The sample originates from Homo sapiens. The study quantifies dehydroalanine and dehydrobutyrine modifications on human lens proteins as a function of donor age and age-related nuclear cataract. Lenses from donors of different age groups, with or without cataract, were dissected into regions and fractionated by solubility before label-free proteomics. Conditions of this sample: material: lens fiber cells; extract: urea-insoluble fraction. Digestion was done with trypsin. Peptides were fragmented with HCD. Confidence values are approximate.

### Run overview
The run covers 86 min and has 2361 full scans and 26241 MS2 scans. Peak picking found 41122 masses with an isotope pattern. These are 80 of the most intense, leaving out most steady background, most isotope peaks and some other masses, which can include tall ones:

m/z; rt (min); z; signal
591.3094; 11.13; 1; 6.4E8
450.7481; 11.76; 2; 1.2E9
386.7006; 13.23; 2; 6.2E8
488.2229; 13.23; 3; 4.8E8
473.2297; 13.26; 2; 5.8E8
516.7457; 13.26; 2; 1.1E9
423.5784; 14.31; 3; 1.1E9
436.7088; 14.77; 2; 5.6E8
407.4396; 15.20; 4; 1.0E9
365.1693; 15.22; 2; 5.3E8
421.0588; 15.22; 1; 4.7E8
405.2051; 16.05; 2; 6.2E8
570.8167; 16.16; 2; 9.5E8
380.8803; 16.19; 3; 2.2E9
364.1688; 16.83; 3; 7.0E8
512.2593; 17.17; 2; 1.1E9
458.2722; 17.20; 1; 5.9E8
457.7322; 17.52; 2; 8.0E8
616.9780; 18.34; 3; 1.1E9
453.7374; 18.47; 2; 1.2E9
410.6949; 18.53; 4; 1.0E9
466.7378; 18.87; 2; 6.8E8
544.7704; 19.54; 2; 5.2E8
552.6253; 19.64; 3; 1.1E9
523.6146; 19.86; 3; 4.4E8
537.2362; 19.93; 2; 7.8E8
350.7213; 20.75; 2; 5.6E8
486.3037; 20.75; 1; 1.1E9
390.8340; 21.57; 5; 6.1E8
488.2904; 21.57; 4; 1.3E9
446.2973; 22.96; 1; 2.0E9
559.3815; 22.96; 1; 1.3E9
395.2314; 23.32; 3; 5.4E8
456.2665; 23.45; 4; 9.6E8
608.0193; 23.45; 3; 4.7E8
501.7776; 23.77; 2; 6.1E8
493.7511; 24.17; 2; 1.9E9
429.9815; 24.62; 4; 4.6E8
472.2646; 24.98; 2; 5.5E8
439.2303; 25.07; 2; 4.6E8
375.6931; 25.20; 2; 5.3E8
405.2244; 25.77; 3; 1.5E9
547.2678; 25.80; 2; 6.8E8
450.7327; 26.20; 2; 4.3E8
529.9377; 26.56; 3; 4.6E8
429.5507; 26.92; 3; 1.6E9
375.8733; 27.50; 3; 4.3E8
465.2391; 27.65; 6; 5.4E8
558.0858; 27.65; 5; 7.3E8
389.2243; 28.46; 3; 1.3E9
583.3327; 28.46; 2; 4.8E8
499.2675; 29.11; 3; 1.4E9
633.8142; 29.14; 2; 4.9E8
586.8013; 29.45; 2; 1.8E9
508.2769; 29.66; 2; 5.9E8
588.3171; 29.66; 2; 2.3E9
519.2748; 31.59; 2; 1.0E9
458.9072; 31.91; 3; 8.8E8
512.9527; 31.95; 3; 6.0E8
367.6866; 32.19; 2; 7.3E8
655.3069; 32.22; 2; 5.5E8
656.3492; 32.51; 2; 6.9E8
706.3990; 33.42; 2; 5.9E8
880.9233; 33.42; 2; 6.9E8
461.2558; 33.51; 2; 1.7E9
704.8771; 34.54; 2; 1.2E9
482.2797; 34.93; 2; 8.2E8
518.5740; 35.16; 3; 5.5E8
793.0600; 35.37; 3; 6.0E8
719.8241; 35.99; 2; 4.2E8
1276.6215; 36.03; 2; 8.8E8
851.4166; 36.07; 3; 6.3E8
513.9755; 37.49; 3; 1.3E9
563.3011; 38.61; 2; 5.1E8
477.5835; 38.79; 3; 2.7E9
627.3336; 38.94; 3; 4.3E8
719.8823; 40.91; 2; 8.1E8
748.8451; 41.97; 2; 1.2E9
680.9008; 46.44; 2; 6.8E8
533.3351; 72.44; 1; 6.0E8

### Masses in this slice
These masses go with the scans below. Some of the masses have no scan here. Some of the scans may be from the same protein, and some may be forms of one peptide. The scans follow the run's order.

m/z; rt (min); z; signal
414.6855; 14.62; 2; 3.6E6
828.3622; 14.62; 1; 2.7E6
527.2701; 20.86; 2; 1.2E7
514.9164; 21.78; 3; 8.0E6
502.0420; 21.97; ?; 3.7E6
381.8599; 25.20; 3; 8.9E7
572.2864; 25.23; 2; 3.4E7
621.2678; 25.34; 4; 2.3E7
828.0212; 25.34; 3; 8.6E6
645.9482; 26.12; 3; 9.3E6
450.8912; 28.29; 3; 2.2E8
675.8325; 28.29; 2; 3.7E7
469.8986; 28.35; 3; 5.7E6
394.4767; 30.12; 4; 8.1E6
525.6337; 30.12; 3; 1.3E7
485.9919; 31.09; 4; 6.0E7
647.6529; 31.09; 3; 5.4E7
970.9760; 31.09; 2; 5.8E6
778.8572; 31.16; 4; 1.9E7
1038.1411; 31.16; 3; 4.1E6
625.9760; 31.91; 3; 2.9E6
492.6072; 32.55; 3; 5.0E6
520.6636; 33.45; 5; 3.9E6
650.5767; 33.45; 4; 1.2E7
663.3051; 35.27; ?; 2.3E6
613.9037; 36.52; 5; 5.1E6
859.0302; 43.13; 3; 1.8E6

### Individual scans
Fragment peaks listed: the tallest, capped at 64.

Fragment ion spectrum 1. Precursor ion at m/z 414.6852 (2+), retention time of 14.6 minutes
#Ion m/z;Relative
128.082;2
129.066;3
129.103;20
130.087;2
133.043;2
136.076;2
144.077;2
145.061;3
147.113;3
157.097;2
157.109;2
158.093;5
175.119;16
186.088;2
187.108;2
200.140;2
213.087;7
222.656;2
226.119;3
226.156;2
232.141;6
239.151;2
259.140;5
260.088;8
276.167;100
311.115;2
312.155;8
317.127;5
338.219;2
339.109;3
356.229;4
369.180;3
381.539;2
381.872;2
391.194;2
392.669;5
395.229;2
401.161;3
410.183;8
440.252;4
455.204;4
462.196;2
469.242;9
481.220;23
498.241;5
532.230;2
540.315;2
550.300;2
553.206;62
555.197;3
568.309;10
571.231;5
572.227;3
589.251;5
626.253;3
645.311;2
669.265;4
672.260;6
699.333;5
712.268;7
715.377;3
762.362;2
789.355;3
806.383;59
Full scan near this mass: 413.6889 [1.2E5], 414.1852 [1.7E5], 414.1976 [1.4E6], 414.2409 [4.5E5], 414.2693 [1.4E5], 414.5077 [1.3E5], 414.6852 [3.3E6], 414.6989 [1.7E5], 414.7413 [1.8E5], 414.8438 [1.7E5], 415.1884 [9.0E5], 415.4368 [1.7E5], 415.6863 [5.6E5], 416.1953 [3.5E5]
Peptide call: VGC(cam)VDTR, carrying a sodium ion in place of a proton (+21.982 Da) at an undetermined site (85%); alternatively another sequence or form (15%)
What each peak is:
a2 129.103
C(cam) immonium 133.043
b2 157.097
y1-18 157.109
y1-17 158.093
y1 175.119
y2-17 259.140
y2 276.167
b3 317.127
b5 553.206
y6-17 712.268

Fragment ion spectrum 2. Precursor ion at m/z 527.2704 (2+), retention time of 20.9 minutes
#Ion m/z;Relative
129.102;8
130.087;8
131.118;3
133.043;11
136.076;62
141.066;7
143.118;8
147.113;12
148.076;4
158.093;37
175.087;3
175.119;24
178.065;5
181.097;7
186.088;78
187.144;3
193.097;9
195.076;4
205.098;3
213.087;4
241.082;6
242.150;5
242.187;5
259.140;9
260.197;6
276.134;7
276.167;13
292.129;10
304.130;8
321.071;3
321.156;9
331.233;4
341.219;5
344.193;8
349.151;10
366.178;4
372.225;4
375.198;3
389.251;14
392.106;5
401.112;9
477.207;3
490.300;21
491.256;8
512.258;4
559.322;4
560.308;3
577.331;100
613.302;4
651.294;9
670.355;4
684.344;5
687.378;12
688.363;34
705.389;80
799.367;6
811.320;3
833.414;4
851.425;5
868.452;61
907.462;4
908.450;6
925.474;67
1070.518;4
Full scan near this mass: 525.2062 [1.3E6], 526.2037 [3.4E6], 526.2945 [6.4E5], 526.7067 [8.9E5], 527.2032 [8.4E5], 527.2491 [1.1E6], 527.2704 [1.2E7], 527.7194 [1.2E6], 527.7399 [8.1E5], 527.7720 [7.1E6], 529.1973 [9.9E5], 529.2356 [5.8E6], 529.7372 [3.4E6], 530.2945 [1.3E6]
Peptide call: (cam)-AGYQSTLTR (90%)
What each peak is:
Y immonium 136.076
a2 158.093
y1 175.119
b2 186.088
y2-17 259.140
y2 276.167
internal-YQ 292.129
a3 321.156
y6-18(2+) 344.193
b3 349.151
y3-17 372.225
y3 389.251
b4 477.207
y4 490.300
y5-18 559.322
y5-17 560.308
y5 577.331
y6-18 687.378
y6-17 688.363
y6 705.389
y7-17 851.425
y7 868.452
y8-18 907.462
y8-17 908.450
y8 925.474

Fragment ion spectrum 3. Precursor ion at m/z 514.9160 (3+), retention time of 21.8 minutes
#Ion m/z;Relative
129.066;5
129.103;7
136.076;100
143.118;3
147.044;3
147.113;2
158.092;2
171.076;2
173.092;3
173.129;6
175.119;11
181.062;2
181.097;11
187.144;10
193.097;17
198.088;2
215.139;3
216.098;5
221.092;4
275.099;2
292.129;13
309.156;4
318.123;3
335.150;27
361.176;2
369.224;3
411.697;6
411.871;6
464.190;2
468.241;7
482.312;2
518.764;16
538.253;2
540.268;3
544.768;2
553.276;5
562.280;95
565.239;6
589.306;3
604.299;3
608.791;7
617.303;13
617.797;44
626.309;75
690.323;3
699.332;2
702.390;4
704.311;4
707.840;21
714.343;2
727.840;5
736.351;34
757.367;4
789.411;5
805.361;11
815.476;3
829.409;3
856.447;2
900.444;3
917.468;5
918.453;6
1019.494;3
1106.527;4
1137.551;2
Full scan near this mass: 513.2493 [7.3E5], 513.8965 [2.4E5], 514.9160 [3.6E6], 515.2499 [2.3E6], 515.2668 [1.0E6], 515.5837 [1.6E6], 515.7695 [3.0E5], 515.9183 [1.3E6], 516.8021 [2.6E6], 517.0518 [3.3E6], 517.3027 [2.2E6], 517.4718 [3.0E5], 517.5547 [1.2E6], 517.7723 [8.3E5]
Peptide call: AGYQSTLTRTEC(cam)R (99%)
What each peak is:
b2 129.066
Y immonium 136.076
y1-17 158.092
y1 175.119
internal-TL-28 187.144
internal-GY-28 193.097
internal-QS-18 198.088
internal-TL 215.139
internal-QS 216.098
internal-GY 221.092
b3 292.129
y2-17 318.123
y2 335.150
y5(2+) 361.176
y6(2+) 411.697
y3 464.190
y7(2+) 468.241
y8(2+) 518.764
y9-18(2+) 553.276
y9(2+) 562.280
y4 565.239
y10-18(2+) 617.303
y10-17(2+) 617.797
y10(2+) 626.309
y11-17(2+) 699.332
y5-17 704.311
y11(2+) 707.840
y12-17(2+) 727.840
y12(2+) 736.351
y7-18 917.468
y7-17 918.453
y8-17 1019.494
y9-17 1106.527

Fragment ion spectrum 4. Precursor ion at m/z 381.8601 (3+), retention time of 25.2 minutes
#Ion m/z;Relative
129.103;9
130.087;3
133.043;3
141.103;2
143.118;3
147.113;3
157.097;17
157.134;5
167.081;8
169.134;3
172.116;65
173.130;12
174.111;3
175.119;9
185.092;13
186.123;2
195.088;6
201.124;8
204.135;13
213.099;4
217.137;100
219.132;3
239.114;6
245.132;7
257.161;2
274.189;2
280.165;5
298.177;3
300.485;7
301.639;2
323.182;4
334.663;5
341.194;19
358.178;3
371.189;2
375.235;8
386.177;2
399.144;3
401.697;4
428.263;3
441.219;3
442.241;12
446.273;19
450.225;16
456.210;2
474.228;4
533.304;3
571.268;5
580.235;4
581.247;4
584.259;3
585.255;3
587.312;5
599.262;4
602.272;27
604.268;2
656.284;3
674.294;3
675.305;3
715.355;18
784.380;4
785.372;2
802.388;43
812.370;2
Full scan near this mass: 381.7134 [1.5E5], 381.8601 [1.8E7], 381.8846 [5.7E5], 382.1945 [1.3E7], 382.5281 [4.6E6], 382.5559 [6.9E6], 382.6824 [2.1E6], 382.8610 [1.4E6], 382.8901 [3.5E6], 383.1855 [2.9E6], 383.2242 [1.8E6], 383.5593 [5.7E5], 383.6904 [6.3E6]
Peptide call: MIPSLC(cam)THGK (99%)
What each peak is:
y1-18 129.103
y1-17 130.087
C(cam) immonium 133.043
y1 147.113
internal-PS-28 157.097
internal-PS-18 167.081
internal-SL-28 173.130
internal-PS 185.092
y2-18 186.123
internal-HG 195.088
internal-SL 201.124
y2 204.135
a2 217.137
internal-TH 239.114
b2 245.132
internal-IPS-18 280.165
internal-IPS 298.177
y8(3+) 300.485
y5(2+) 301.639
y3-18 323.182
y3 341.194
y6(2+) 358.178
internal-C(cam)TH 399.144
y7(2+) 401.697
y8-18(2+) 441.219
y4 442.241
y8(2+) 450.225
y5-18 584.259
y5 602.272
y6 715.355
y7-18 784.380
b7-18 785.372
y7 802.388

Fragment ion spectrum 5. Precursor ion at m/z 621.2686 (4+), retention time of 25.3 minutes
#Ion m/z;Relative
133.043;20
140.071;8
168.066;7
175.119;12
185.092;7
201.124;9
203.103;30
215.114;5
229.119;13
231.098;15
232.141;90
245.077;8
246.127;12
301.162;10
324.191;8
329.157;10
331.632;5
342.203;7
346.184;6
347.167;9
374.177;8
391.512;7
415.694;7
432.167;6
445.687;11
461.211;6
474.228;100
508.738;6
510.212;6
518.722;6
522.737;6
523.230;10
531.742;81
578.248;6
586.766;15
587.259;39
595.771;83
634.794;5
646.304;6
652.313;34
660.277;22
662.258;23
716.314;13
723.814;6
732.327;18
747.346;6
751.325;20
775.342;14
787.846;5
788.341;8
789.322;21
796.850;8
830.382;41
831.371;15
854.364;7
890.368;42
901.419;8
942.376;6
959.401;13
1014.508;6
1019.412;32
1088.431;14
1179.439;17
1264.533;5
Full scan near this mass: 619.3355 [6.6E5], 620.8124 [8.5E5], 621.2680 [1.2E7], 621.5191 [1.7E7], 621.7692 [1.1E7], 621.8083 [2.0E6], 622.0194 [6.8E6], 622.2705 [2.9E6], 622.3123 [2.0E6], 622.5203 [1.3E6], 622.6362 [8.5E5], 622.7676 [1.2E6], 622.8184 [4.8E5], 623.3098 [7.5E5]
Peptide call: TEC(cam)RDIDEC(cam)LQN(deam)GRIC(cam)NN(deam)GR (90%); alternatively TEC(cam)RDIDEC(cam)LQN(deam)GRIC(cam)N(deam)NGR (5%)
What each peak is (top candidate):
C(cam) immonium 133.043
y1 175.119
internal-DI-28 201.124
a2 203.103
y2-17 215.114
internal-DI 229.119
b2 231.098
y2 232.141
internal-DE 245.077
y3-18 329.157
b5(2+) 331.632
y3 347.167
internal-C(cam)RD 432.167
b7(2+) 445.687
y4 461.211
y8(2+) 474.228
b8(2+) 510.212
y9-17(2+) 523.230
y9(2+) 531.742
y10-17(2+) 587.259
y10(2+) 595.771
y11(2+) 652.313
b5 662.258
y12-17(2+) 723.814
y12(2+) 732.327
a6 747.346
y18(3+) 751.325
b6 775.342
y13-18(2+) 787.846
y13-17(2+) 788.341
y13(2+) 796.850
y14(2+) 854.364
b7 890.368
b8 1019.412
b9 1179.439

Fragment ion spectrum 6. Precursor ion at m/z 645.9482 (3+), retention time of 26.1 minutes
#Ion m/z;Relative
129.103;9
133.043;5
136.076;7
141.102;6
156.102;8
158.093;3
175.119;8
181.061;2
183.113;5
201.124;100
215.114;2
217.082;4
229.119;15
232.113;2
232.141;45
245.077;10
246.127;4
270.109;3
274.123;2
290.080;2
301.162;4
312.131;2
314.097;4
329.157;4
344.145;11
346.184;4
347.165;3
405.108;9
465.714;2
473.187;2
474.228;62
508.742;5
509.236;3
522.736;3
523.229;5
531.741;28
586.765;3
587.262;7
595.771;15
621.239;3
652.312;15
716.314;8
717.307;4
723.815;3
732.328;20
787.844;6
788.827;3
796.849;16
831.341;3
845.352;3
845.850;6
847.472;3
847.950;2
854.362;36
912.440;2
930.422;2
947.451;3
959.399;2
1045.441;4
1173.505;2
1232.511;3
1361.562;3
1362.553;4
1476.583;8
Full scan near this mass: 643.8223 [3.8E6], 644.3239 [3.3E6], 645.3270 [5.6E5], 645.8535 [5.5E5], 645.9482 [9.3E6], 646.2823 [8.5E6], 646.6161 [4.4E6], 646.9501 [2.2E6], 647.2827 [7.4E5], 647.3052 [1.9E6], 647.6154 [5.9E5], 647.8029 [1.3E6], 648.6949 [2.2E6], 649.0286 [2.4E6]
Against scan 5, the neutral mass is about 546.22 Da lighter. Recurring here: that scan's y3, y8(2+), y9(2+), y10(2+), y11(2+), y12(2+), y13(2+) and y14(2+). Shifted by that mass: that scan's b6 to 229.119 (b2 here), b7 to 344.145 (b3 here), b8 to 473.187 (b4 here).
Peptide call: DIDEC(cam)LQN(deam)GRIC(cam)NN(deam)GR (85%); alternatively DIDEC(cam)LQN(deam)GRIC(cam)N(deam)NGR (10%)
What each peak is (top candidate):
C(cam) immonium 133.043
y1-17 158.093
y1 175.119
a2 201.124
y2-17 215.114
internal-DE-28 217.082
b2 229.119
y2 232.141
internal-DE 245.077
internal-C(cam)L-28 246.127
internal-C(cam)L 274.123
internal-EC(cam) 290.080
y3-18 329.157
b3 344.145
y3 347.165
internal-DEC(cam) 405.108
y8-17(2+) 465.714
b4 473.187
y8(2+) 474.228
y9-17(2+) 523.229
y9(2+) 531.741
y10-17(2+) 587.262
y10(2+) 595.771
y5 621.239
y11(2+) 652.312
y12-17(2+) 723.815
y12(2+) 732.328
y13-18(2+) 787.844
y13(2+) 796.849
y14-18(2+) 845.352
y14-17(2+) 845.850
y14(2+) 854.362
y8-17 930.422
y8 947.451
y9-17 1045.441
y10-17 1173.505

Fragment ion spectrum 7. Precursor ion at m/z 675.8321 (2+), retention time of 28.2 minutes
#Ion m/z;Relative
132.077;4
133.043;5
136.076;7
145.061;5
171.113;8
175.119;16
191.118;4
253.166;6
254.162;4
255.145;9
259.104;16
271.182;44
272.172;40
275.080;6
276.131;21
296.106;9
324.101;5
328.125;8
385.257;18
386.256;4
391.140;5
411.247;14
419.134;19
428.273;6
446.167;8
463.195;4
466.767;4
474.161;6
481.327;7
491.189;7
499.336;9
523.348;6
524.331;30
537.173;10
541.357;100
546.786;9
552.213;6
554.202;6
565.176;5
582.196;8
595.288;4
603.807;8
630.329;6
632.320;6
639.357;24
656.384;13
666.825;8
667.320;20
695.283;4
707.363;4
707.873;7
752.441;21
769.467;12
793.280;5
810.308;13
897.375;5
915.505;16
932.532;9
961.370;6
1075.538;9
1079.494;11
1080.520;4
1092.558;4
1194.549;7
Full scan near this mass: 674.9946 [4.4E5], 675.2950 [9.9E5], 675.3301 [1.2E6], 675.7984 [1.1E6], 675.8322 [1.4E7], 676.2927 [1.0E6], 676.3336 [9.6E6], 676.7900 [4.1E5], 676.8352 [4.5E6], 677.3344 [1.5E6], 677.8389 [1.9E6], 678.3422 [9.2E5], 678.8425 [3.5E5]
Peptide call: SGNC(cam)YLDIRPR (99%)
What each peak is:
C(cam) immonium 133.043
Y immonium 136.076
b2 145.061
y1 175.119
y2-18 254.162
y2-17 255.145
b3 259.104
y2 272.172
internal-NC(cam) 275.080
internal-C(cam)Y-28 296.106
internal-C(cam)Y 324.101
a4 391.140
y3-17 411.247
b4 419.134
y3 428.273
y7(2+) 466.767
y4-18 523.348
y4-17 524.331
y4 541.357
y8(2+) 546.786
internal-C(cam)YLD 552.213
a5 554.202
b5-17 565.176
b5 582.196
y9-17(2+) 595.288
y9(2+) 603.807
y10(2+) 632.320
y5-17 639.357
y5 656.384
precursor-18(2+) 666.825
precursor-17(2+) 667.320
b6 695.283
y6-17 752.441
y6 769.467
b7-17 793.280
b7 810.308
y7-17 915.505
y7 932.532
y8-17 1075.538
b9 1079.494
y8 1092.558

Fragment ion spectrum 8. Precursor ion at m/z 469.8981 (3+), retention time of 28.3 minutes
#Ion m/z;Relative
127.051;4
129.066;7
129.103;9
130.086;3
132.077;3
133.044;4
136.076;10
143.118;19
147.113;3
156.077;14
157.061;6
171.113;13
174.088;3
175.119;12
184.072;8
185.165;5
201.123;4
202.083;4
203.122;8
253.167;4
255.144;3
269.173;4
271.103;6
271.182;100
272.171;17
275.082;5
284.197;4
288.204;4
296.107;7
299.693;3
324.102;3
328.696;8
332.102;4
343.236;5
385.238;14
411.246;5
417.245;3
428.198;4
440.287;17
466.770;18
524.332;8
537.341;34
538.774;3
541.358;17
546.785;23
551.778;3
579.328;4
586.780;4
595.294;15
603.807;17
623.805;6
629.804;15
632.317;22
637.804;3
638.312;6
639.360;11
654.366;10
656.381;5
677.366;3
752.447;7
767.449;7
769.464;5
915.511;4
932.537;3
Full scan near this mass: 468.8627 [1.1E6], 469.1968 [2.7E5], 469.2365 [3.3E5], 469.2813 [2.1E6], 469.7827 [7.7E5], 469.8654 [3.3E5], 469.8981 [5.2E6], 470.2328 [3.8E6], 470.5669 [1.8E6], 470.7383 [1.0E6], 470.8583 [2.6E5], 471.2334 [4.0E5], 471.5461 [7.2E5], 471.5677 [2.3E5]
Relative to scan 7, this peptide measures about 57.02 Da heavier. Shared peaks include that scan's y4, y5, y6, y7, y7(2+), y8(2+), y9(2+) and y10(2+). Moved by the same mass: that scan's b2 to 202.083.
Peptide call: (cam)-SGNC(cam)YLDIRPR (90%)
What each peak is:
C(cam) immonium 133.044
Y immonium 136.076
a2 174.088
y1 175.119
b2-18 184.072
b2 202.083
y2-17 255.144
y4(2+) 271.182
y2 272.171
internal-NC(cam) 275.082
internal-C(cam)Y-28 296.107
internal-C(cam)Y 324.102
y5(2+) 328.696
internal-GNC(cam) 332.102
y6(2+) 385.238
y3-17 411.246
y7(2+) 466.770
y4-17 524.332
y4 541.358
y8(2+) 546.785
y9-17(2+) 595.294
y9(2+) 603.807
y10-17(2+) 623.805
y10(2+) 632.317
y5-17 639.360
y5 656.381
y6-17 752.447
y6 769.464
y7-17 915.511
y7 932.537

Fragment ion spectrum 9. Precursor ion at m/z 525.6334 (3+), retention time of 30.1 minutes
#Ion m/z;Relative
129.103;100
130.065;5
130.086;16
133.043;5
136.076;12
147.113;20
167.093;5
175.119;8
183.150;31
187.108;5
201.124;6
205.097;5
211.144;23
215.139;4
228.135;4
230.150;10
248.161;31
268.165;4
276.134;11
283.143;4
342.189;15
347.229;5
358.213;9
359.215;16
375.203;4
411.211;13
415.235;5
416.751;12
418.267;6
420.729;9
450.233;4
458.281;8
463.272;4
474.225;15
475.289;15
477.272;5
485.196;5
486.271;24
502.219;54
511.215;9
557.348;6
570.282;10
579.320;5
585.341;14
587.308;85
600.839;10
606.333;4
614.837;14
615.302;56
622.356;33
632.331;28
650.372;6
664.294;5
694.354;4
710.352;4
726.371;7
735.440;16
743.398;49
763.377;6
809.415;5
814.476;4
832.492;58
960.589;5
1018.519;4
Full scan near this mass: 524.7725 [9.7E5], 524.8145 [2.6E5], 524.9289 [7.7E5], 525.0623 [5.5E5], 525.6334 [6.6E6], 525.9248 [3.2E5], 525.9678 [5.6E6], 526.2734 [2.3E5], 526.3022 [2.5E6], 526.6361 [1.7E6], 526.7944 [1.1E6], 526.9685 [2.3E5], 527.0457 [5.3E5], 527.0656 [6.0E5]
Peptide call: RGQC(cam)IKPLFGAVTK (99%)
What each peak is:
y1-18 129.103
y1-17 130.086
C(cam) immonium 133.043
y1 147.113
internal-PL-28 183.150
y4-17(2+) 201.124
internal-FG 205.097
internal-PL 211.144
internal-GAV 228.135
y2-18 230.150
y2 248.161
internal-FGA 276.134
b3 342.189
y3 347.229
internal-PLF 358.213
y7-18(2+) 359.215
internal-FGAV 375.203
internal-PLFG 415.235
y8(2+) 416.751
y4 418.267
b7(2+) 420.729
a4 474.225
y5 475.289
b8(2+) 477.272
b4-17 485.196
internal-PLFGA 486.271
b4 502.219
b10(2+) 579.320
internal-PLFGAV 585.341
a5 587.308
b11(2+) 614.837
b5 615.302
y6 622.356
b6-17 726.371
y7 735.440
b6 743.398
y8-18 814.476
y8 832.492
y9 960.589

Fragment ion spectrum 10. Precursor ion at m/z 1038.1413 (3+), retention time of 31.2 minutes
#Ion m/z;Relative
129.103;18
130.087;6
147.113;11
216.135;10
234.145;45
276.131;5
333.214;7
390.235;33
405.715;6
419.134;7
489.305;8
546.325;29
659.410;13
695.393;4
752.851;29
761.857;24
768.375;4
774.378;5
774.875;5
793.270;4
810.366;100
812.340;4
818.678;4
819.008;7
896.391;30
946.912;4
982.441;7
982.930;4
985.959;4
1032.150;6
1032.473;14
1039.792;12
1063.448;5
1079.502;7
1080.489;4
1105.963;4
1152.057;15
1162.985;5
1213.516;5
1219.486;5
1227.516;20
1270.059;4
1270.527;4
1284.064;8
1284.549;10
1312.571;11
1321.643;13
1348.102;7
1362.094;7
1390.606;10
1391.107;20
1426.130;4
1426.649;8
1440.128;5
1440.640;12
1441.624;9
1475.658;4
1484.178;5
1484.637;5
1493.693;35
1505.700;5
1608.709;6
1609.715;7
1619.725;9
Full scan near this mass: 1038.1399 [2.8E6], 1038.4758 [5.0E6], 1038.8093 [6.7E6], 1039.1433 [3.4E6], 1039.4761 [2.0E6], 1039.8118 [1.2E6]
Peptide call: SGNC(cam)YLDIRPRGDN(deam)GDTAC(cam)SNEIGVGVSK (99%)
What each peak is:
y1-18 129.103
y1-17 130.087
y1 147.113
y2-18 216.135
y2 234.145
y3 333.214
y4 390.235
b4 419.134
y5 489.305
y6 546.325
y7 659.410
b13(2+) 752.851
b14(2+) 810.366
b16(2+) 896.391
b17(2+) 946.912
b18(2+) 982.441
precursor-17(3+) 1032.473
b9 1079.502
b20(2+) 1105.963
y22(2+) 1152.057
b21(2+) 1162.985
b22(2+) 1227.516
b24(2+) 1312.571
y13 1321.643
b25(2+) 1362.094
b26(2+) 1390.606
b26(2+) M+1 1391.107
b27(2+) 1440.128
b27(2+) M+1 1440.640
y15 1493.693
y16 1608.709
y16 M+1 1609.715
b14 1619.725

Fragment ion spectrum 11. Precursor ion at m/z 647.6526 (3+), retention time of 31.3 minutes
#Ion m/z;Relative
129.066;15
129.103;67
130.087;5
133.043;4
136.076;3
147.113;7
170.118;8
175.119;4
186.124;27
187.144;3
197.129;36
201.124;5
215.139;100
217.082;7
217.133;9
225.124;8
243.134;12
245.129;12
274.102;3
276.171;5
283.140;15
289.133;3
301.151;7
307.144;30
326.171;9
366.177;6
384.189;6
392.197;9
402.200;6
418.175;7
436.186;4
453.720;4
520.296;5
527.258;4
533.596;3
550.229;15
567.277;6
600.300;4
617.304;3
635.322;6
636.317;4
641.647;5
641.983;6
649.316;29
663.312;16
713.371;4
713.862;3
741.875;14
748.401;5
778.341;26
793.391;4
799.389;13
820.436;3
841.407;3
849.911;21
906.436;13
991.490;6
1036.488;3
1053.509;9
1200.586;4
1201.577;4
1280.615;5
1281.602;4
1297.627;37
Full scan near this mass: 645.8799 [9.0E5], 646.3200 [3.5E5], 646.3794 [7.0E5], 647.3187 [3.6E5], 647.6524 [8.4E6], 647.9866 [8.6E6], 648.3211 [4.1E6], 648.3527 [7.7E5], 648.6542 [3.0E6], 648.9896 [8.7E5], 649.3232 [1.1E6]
Peptide call: EITN(deam)GKPFFKDINEC(cam)K (99%)
What each peak is:
y1-18 129.103
y1-17 130.087
C(cam) immonium 133.043
y1 147.113
internal-GK 186.124
a2 215.139
internal-TN(deam) 217.082
internal-PF-28 217.133
b2-18 225.124
b2 243.134
internal-PF 245.129
internal-TN(deam)G 274.102
internal-FK 276.171
y2-18 289.133
internal-N(deam)GK 301.151
y2 307.144
b3-18 326.171
internal-PFF 392.197
internal-TN(deam)GK 402.200
y3-18 418.175
y3 436.186
y7(2+) 453.720
internal-KPFF 520.296
y8(2+) 527.258
y4 550.229
internal-PFFKD 635.322
precursor-18(3+) 641.647
precursor-17(3+) 641.983
y10(2+) 649.316
y5 663.312
y11(2+) 713.371
y12(2+) 741.875
internal-PFFKDI 748.401
y6 778.341
y13(2+) 799.389
y14-17(2+) 841.407
y14(2+) 849.911
y7 906.436
y8-17 1036.488
y8 1053.509
y10 1297.627

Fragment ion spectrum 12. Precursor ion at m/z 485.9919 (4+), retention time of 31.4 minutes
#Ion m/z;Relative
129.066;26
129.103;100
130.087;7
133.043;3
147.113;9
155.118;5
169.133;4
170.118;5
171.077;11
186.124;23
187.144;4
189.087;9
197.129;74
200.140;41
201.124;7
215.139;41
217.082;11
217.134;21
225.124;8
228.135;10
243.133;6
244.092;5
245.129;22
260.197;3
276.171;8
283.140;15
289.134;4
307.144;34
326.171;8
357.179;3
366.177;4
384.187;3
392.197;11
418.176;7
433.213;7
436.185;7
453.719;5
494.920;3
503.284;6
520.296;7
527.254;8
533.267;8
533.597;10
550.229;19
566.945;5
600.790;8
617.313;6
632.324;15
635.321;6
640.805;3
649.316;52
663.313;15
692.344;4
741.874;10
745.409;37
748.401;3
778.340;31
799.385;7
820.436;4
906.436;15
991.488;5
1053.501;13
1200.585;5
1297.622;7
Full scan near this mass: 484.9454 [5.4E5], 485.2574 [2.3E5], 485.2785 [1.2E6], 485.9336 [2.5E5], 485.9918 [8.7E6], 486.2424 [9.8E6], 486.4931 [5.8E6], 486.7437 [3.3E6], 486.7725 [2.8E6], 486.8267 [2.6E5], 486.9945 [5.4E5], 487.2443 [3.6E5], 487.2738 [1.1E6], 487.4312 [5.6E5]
The same neutral mass as scan 11, at another charge and at about the same time. The peaks in common include scan 11's y7, y7(2+), y8, y8(2+), y10, y10(2+), y12(2+) and y13(2+).
Peptide call: EITN(deam)GKPFFKDINEC(cam)K (98%)
What each peak is:
y1-18 129.103
y1-17 130.087
C(cam) immonium 133.043
y1 147.113
a2 215.139
b2-18 225.124
b2 243.133
y2-18 289.134
y2 307.144
b3-18 326.171
internal-INE 357.179
internal-PFF 392.197
y3-18 418.176
y10(3+) 433.213
y3 436.185
y7(2+) 453.719
y12(3+) 494.920
internal-KPFF 520.296
y8(2+) 527.254
y13(3+) 533.267
y13(3+) M+1 533.597
y4 550.229
y14(3+) 566.945
y9(2+) 600.790
internal-PFFKD 635.321
y10-17(2+) 640.805
y10(2+) 649.316
y5 663.313
y12(2+) 741.874
internal-PFFKDI 748.401
y6 778.340
y13(2+) 799.385
y7 906.436
y8 1053.501
y9 1200.585
y10 1297.622

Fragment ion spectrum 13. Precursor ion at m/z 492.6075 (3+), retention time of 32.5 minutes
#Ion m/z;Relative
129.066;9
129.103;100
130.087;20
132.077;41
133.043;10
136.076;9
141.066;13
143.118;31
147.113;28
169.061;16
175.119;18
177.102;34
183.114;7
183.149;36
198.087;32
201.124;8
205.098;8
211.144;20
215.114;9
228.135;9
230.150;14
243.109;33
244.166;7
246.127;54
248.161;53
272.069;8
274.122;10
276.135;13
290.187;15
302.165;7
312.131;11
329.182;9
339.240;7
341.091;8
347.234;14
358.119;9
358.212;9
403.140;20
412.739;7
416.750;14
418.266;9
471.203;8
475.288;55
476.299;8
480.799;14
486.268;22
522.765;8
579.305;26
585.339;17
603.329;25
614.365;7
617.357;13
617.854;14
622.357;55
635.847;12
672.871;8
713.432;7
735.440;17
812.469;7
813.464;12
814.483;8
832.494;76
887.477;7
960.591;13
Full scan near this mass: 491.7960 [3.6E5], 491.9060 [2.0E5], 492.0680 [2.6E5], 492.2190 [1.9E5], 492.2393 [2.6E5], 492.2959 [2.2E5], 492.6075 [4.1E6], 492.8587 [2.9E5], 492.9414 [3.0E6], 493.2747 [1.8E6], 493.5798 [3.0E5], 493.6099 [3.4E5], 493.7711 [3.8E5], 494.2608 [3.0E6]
Relative to scan 9, this peptide measures about 99.08 Da lighter. The peaks in common include that scan's y2, y4, y5, y6, y7, y8, y8(2+) and y9. Shifted by that mass: that scan's b3 to 243.109 (b2 here), b4 to 403.140 (b3 here).
Peptide call: (cam)-GQC(cam)IKPLFGAVTK (75%); alternatively another sequence or form (25%)
What each peak is:
y1-18 129.103
y1-17 130.087
C(cam) immonium 133.043
y1 147.113
y4-17(2+) 201.124
a2 215.114
internal-GAV 228.135
y2-18 230.150
b2 243.109
y2 248.161
internal-FGA 276.135
internal-GAVT 329.182
internal-IKP 339.240
internal-PLF 358.212
b3 403.140
y8(2+) 416.750
y4 418.266
y5 475.288
y9(2+) 480.799
internal-PLFGAV 585.339
y11(2+) 617.357
y11(2+) M+1 617.854
y6 622.357
y12-17(2+) 672.871
y7 735.440
y8-18 814.483
y8 832.494
y9 960.591

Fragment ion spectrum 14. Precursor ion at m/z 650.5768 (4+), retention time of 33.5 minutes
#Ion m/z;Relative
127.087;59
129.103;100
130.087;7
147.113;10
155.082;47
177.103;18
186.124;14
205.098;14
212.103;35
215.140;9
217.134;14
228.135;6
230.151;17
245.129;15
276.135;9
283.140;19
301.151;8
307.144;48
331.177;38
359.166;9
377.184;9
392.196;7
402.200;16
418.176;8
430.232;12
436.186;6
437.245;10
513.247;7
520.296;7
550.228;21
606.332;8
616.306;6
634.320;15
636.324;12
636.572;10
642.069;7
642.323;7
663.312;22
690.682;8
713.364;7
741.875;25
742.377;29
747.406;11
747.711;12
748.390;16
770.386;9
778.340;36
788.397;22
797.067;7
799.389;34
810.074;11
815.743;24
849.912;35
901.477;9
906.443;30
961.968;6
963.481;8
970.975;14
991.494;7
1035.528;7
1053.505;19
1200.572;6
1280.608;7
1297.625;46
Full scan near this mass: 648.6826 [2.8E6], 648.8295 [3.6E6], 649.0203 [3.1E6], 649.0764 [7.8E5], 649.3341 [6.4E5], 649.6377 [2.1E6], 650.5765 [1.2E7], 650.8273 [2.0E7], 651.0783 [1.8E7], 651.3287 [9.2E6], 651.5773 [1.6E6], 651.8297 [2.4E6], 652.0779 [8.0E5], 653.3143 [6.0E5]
Compared with scan 12, the neutral mass is about 658.34 Da heavier. Recurring here: that scan's y5, y6, y7, y8, y9, y10, y12(2+) and y13(2+). Moved by the same mass: that scan's b2 to 901.477 (b9 here).
Peptide call: GPGFATKEITN(deam)GKPFFKDINEC(cam)K (98%)
What each peak is:
a2 127.087
y1-18 129.103
y1-17 130.087
y1 147.113
b2 155.082
internal-GF-28 177.103
internal-GK 186.124
internal-GF 205.098
b3 212.103
internal-IT 215.140
internal-PF-28 217.134
internal-IN 228.135
internal-TK 230.151
internal-PF 245.129
internal-GFA 276.135
internal-N(deam)GK 301.151
y2 307.144
internal-GFAT 377.184
internal-PFF 392.196
internal-TN(deam)GK 402.200
y3-18 418.176
internal-ATKE 430.232
y3 436.186
b6-18 513.247
internal-KPFF 520.296
y4 550.228
y22(4+) 636.324
y22(4+) M+1 636.572
b7-17 642.323
y5 663.312
y11(2+) 713.364
y12(2+) 741.875
y12(2+) M+1 742.377
y19(3+) 747.711
b8-18 770.386
y6 778.340
b8 788.397
y13(2+) 799.389
y21(3+) 815.743
y14(2+) 849.912
b9 901.477
y7 906.443
y16-18(2+) 961.968
y16(2+) 970.975
y8 1053.505
y9 1200.572
y10-17 1280.608
y10 1297.625

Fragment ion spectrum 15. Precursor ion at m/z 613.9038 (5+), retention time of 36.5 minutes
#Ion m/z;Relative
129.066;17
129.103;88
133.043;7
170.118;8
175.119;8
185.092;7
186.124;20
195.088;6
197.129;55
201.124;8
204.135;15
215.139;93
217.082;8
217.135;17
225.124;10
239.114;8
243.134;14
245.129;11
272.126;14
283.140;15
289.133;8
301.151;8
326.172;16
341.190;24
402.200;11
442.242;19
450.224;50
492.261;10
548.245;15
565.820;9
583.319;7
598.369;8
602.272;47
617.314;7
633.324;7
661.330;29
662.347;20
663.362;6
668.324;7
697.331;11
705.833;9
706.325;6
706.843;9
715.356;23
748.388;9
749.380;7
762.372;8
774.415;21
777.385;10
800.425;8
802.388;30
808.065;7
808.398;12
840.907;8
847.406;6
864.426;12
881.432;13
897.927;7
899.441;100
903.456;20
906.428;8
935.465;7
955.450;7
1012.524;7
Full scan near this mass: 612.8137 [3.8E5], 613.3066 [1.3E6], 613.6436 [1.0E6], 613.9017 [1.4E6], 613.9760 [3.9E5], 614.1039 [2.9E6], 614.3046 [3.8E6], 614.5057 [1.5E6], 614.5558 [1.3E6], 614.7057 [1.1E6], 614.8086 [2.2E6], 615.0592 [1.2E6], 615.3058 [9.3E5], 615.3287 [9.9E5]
Relative to scan 4, this peptide measures about 1921.92 Da heavier. The peaks in common include scan 4's y2, y3, y4, y5, y6, y7 and y8(2+).
Peptide call: EITN(deam)GKPFFKDINEC(cam)KMIPSLC(cam)THGK (70%); alternatively EITNGKPFFKDIN(deam)EC(cam)KMIPSLC(cam)THGK (15%); alternatively another sequence or form (15%)
What each peak is (top candidate):
y1-18 129.103
C(cam) immonium 133.043
internal-PS 185.092
y2-18 186.124
internal-HG 195.088
internal-SL 201.124
y2 204.135
a2 215.139
internal-TN(deam) 217.082
internal-PF-28 217.135
b2-18 225.124
internal-TH 239.114
b2 243.134
internal-PF 245.129
internal-C(cam)K 289.133
internal-N(deam)GK 301.151
b3-18 326.172
y3 341.190
internal-TN(deam)GK 402.200
y4 442.242
y8(2+) 450.224
y5 602.272
y6 715.356
y7 802.388
y20(3+) 808.065
y20(3+) M+1 808.398
y8-18 881.432
b15(2+) 897.927
y8 899.441
y9 1012.524

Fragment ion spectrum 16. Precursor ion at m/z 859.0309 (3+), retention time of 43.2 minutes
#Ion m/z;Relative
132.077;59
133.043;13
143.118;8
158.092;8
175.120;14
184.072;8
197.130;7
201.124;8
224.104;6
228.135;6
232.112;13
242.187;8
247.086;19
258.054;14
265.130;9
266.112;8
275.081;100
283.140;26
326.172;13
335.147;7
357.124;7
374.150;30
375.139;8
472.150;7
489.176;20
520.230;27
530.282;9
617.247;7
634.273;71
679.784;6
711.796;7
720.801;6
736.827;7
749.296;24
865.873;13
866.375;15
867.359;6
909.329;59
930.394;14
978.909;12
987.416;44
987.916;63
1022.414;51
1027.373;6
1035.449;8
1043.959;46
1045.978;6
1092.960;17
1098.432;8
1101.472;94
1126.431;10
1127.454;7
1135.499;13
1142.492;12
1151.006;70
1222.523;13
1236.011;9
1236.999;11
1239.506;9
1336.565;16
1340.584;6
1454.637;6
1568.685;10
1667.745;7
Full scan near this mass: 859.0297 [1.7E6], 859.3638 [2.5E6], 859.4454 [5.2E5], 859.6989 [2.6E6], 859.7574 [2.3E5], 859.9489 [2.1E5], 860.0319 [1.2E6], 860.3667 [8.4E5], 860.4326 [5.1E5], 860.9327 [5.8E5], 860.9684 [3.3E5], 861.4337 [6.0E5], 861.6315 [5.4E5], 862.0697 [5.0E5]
Peptide call: NC(cam)VDINEC(cam)VLNSLLC(cam)DNGQC(cam)R and a sodium ion in place of a proton (+21.982 Da), position not fixed by the fragments (90%)
What each peak is:
C(cam) immonium 133.043
y1-17 158.092
y1 175.120
internal-SL 201.124
internal-IN 228.135
a2 247.086
b2-17 258.054
b2 275.081
y2 335.147
b3-17 357.124
b3 374.150
b4-17 472.150
b4 489.176
y4 520.230
y5-17 617.247
y5 634.273
y6 749.296
y7 909.329
y15(2+) 930.394
y16-17(2+) 978.909
y16(2+) 987.416
y16(2+) M+1 987.916
y8 1022.414
y17-17(2+) 1035.449
y17(2+) 1043.959
y18-17(2+) 1092.960
a9 1098.432
y18(2+) 1101.472
b9 1126.431
y9 1135.499
y19-17(2+) 1142.492
y19(2+) 1151.006
y10 1222.523
b10 1239.506
y11 1336.565

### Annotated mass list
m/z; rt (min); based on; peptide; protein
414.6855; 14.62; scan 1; VGC(cam)VDTR with a sodium ion in place of a proton (+21.982 Da); the site is not settled; FBN1 (or a close relative)
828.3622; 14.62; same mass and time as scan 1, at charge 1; VGC(cam)VDTR and a sodium ion in place of a proton (+21.982 Da), position not fixed by the fragments; FBN1 (or a close relative)
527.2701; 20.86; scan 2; (cam)-AGYQSTLTR; FBN1
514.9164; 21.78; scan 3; AGYQSTLTRTEC(cam)R; FBN1
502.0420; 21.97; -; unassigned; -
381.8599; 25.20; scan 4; MIPSLC(cam)THGK; FBN1
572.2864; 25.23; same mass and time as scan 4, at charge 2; MIPSLC(cam)THGK; FBN1
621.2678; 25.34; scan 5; TEC(cam)RDIDEC(cam)LQN(deam)GRIC(cam)NN(deam)GR (site uncertain); FBN1
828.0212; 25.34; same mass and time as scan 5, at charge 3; TEC(cam)RDIDEC(cam)LQN(deam)GRIC(cam)NN(deam)GR (site uncertain); FBN1
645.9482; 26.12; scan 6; DIDEC(cam)LQN(deam)GRIC(cam)NN(deam)GR (site uncertain); FBN1
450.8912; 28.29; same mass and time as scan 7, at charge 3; SGNC(cam)YLDIRPR; FBN1
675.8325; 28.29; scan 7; SGNC(cam)YLDIRPR; FBN1
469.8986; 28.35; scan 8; (cam)-SGNC(cam)YLDIRPR; FBN1
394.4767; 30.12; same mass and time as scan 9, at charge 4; RGQC(cam)IKPLFGAVTK; FBN1
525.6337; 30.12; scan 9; RGQC(cam)IKPLFGAVTK; FBN1
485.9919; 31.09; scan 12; EITN(deam)GKPFFKDINEC(cam)K; FBN1
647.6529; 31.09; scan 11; EITN(deam)GKPFFKDINEC(cam)K; FBN1
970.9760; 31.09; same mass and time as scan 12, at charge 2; EITN(deam)GKPFFKDINEC(cam)K; FBN1
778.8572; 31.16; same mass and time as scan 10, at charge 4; SGNC(cam)YLDIRPRGDN(deam)GDTAC(cam)SNEIGVGVSK; FBN1
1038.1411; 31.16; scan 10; SGNC(cam)YLDIRPRGDN(deam)GDTAC(cam)SNEIGVGVSK; FBN1
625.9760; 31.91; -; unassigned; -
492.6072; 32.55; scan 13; (cam)-GQC(cam)IKPLFGAVTK (uncertain); FBN1, if the peptide is right
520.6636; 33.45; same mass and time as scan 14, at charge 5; GPGFATKEITN(deam)GKPFFKDINEC(cam)K; FBN1
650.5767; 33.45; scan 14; GPGFATKEITN(deam)GKPFFKDINEC(cam)K; FBN1
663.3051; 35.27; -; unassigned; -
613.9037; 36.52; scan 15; EITN(deam)GKPFFKDINEC(cam)KMIPSLC(cam)THGK (site uncertain); FBN1
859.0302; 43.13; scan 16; NC(cam)VDINEC(cam)VLNSLLC(cam)DNGQC(cam)R with a sodium ion in place of a proton (+21.982 Da); the site is not settled; FBN1

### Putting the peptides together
- Scans 1, 2, 3, 4, 5, 6, 7, 8, 9, 10, 11, 12, 14, 15 and 16: 13 peptides of Fibrillin-1 (FBN1, P35555). These scans cover residues 517-545, 667-680, 762-782, 1011-1043 and 1524-1559 of its 2871 residues. 1 of the peptides could also come from a close relative. Scan 13 may belong here too.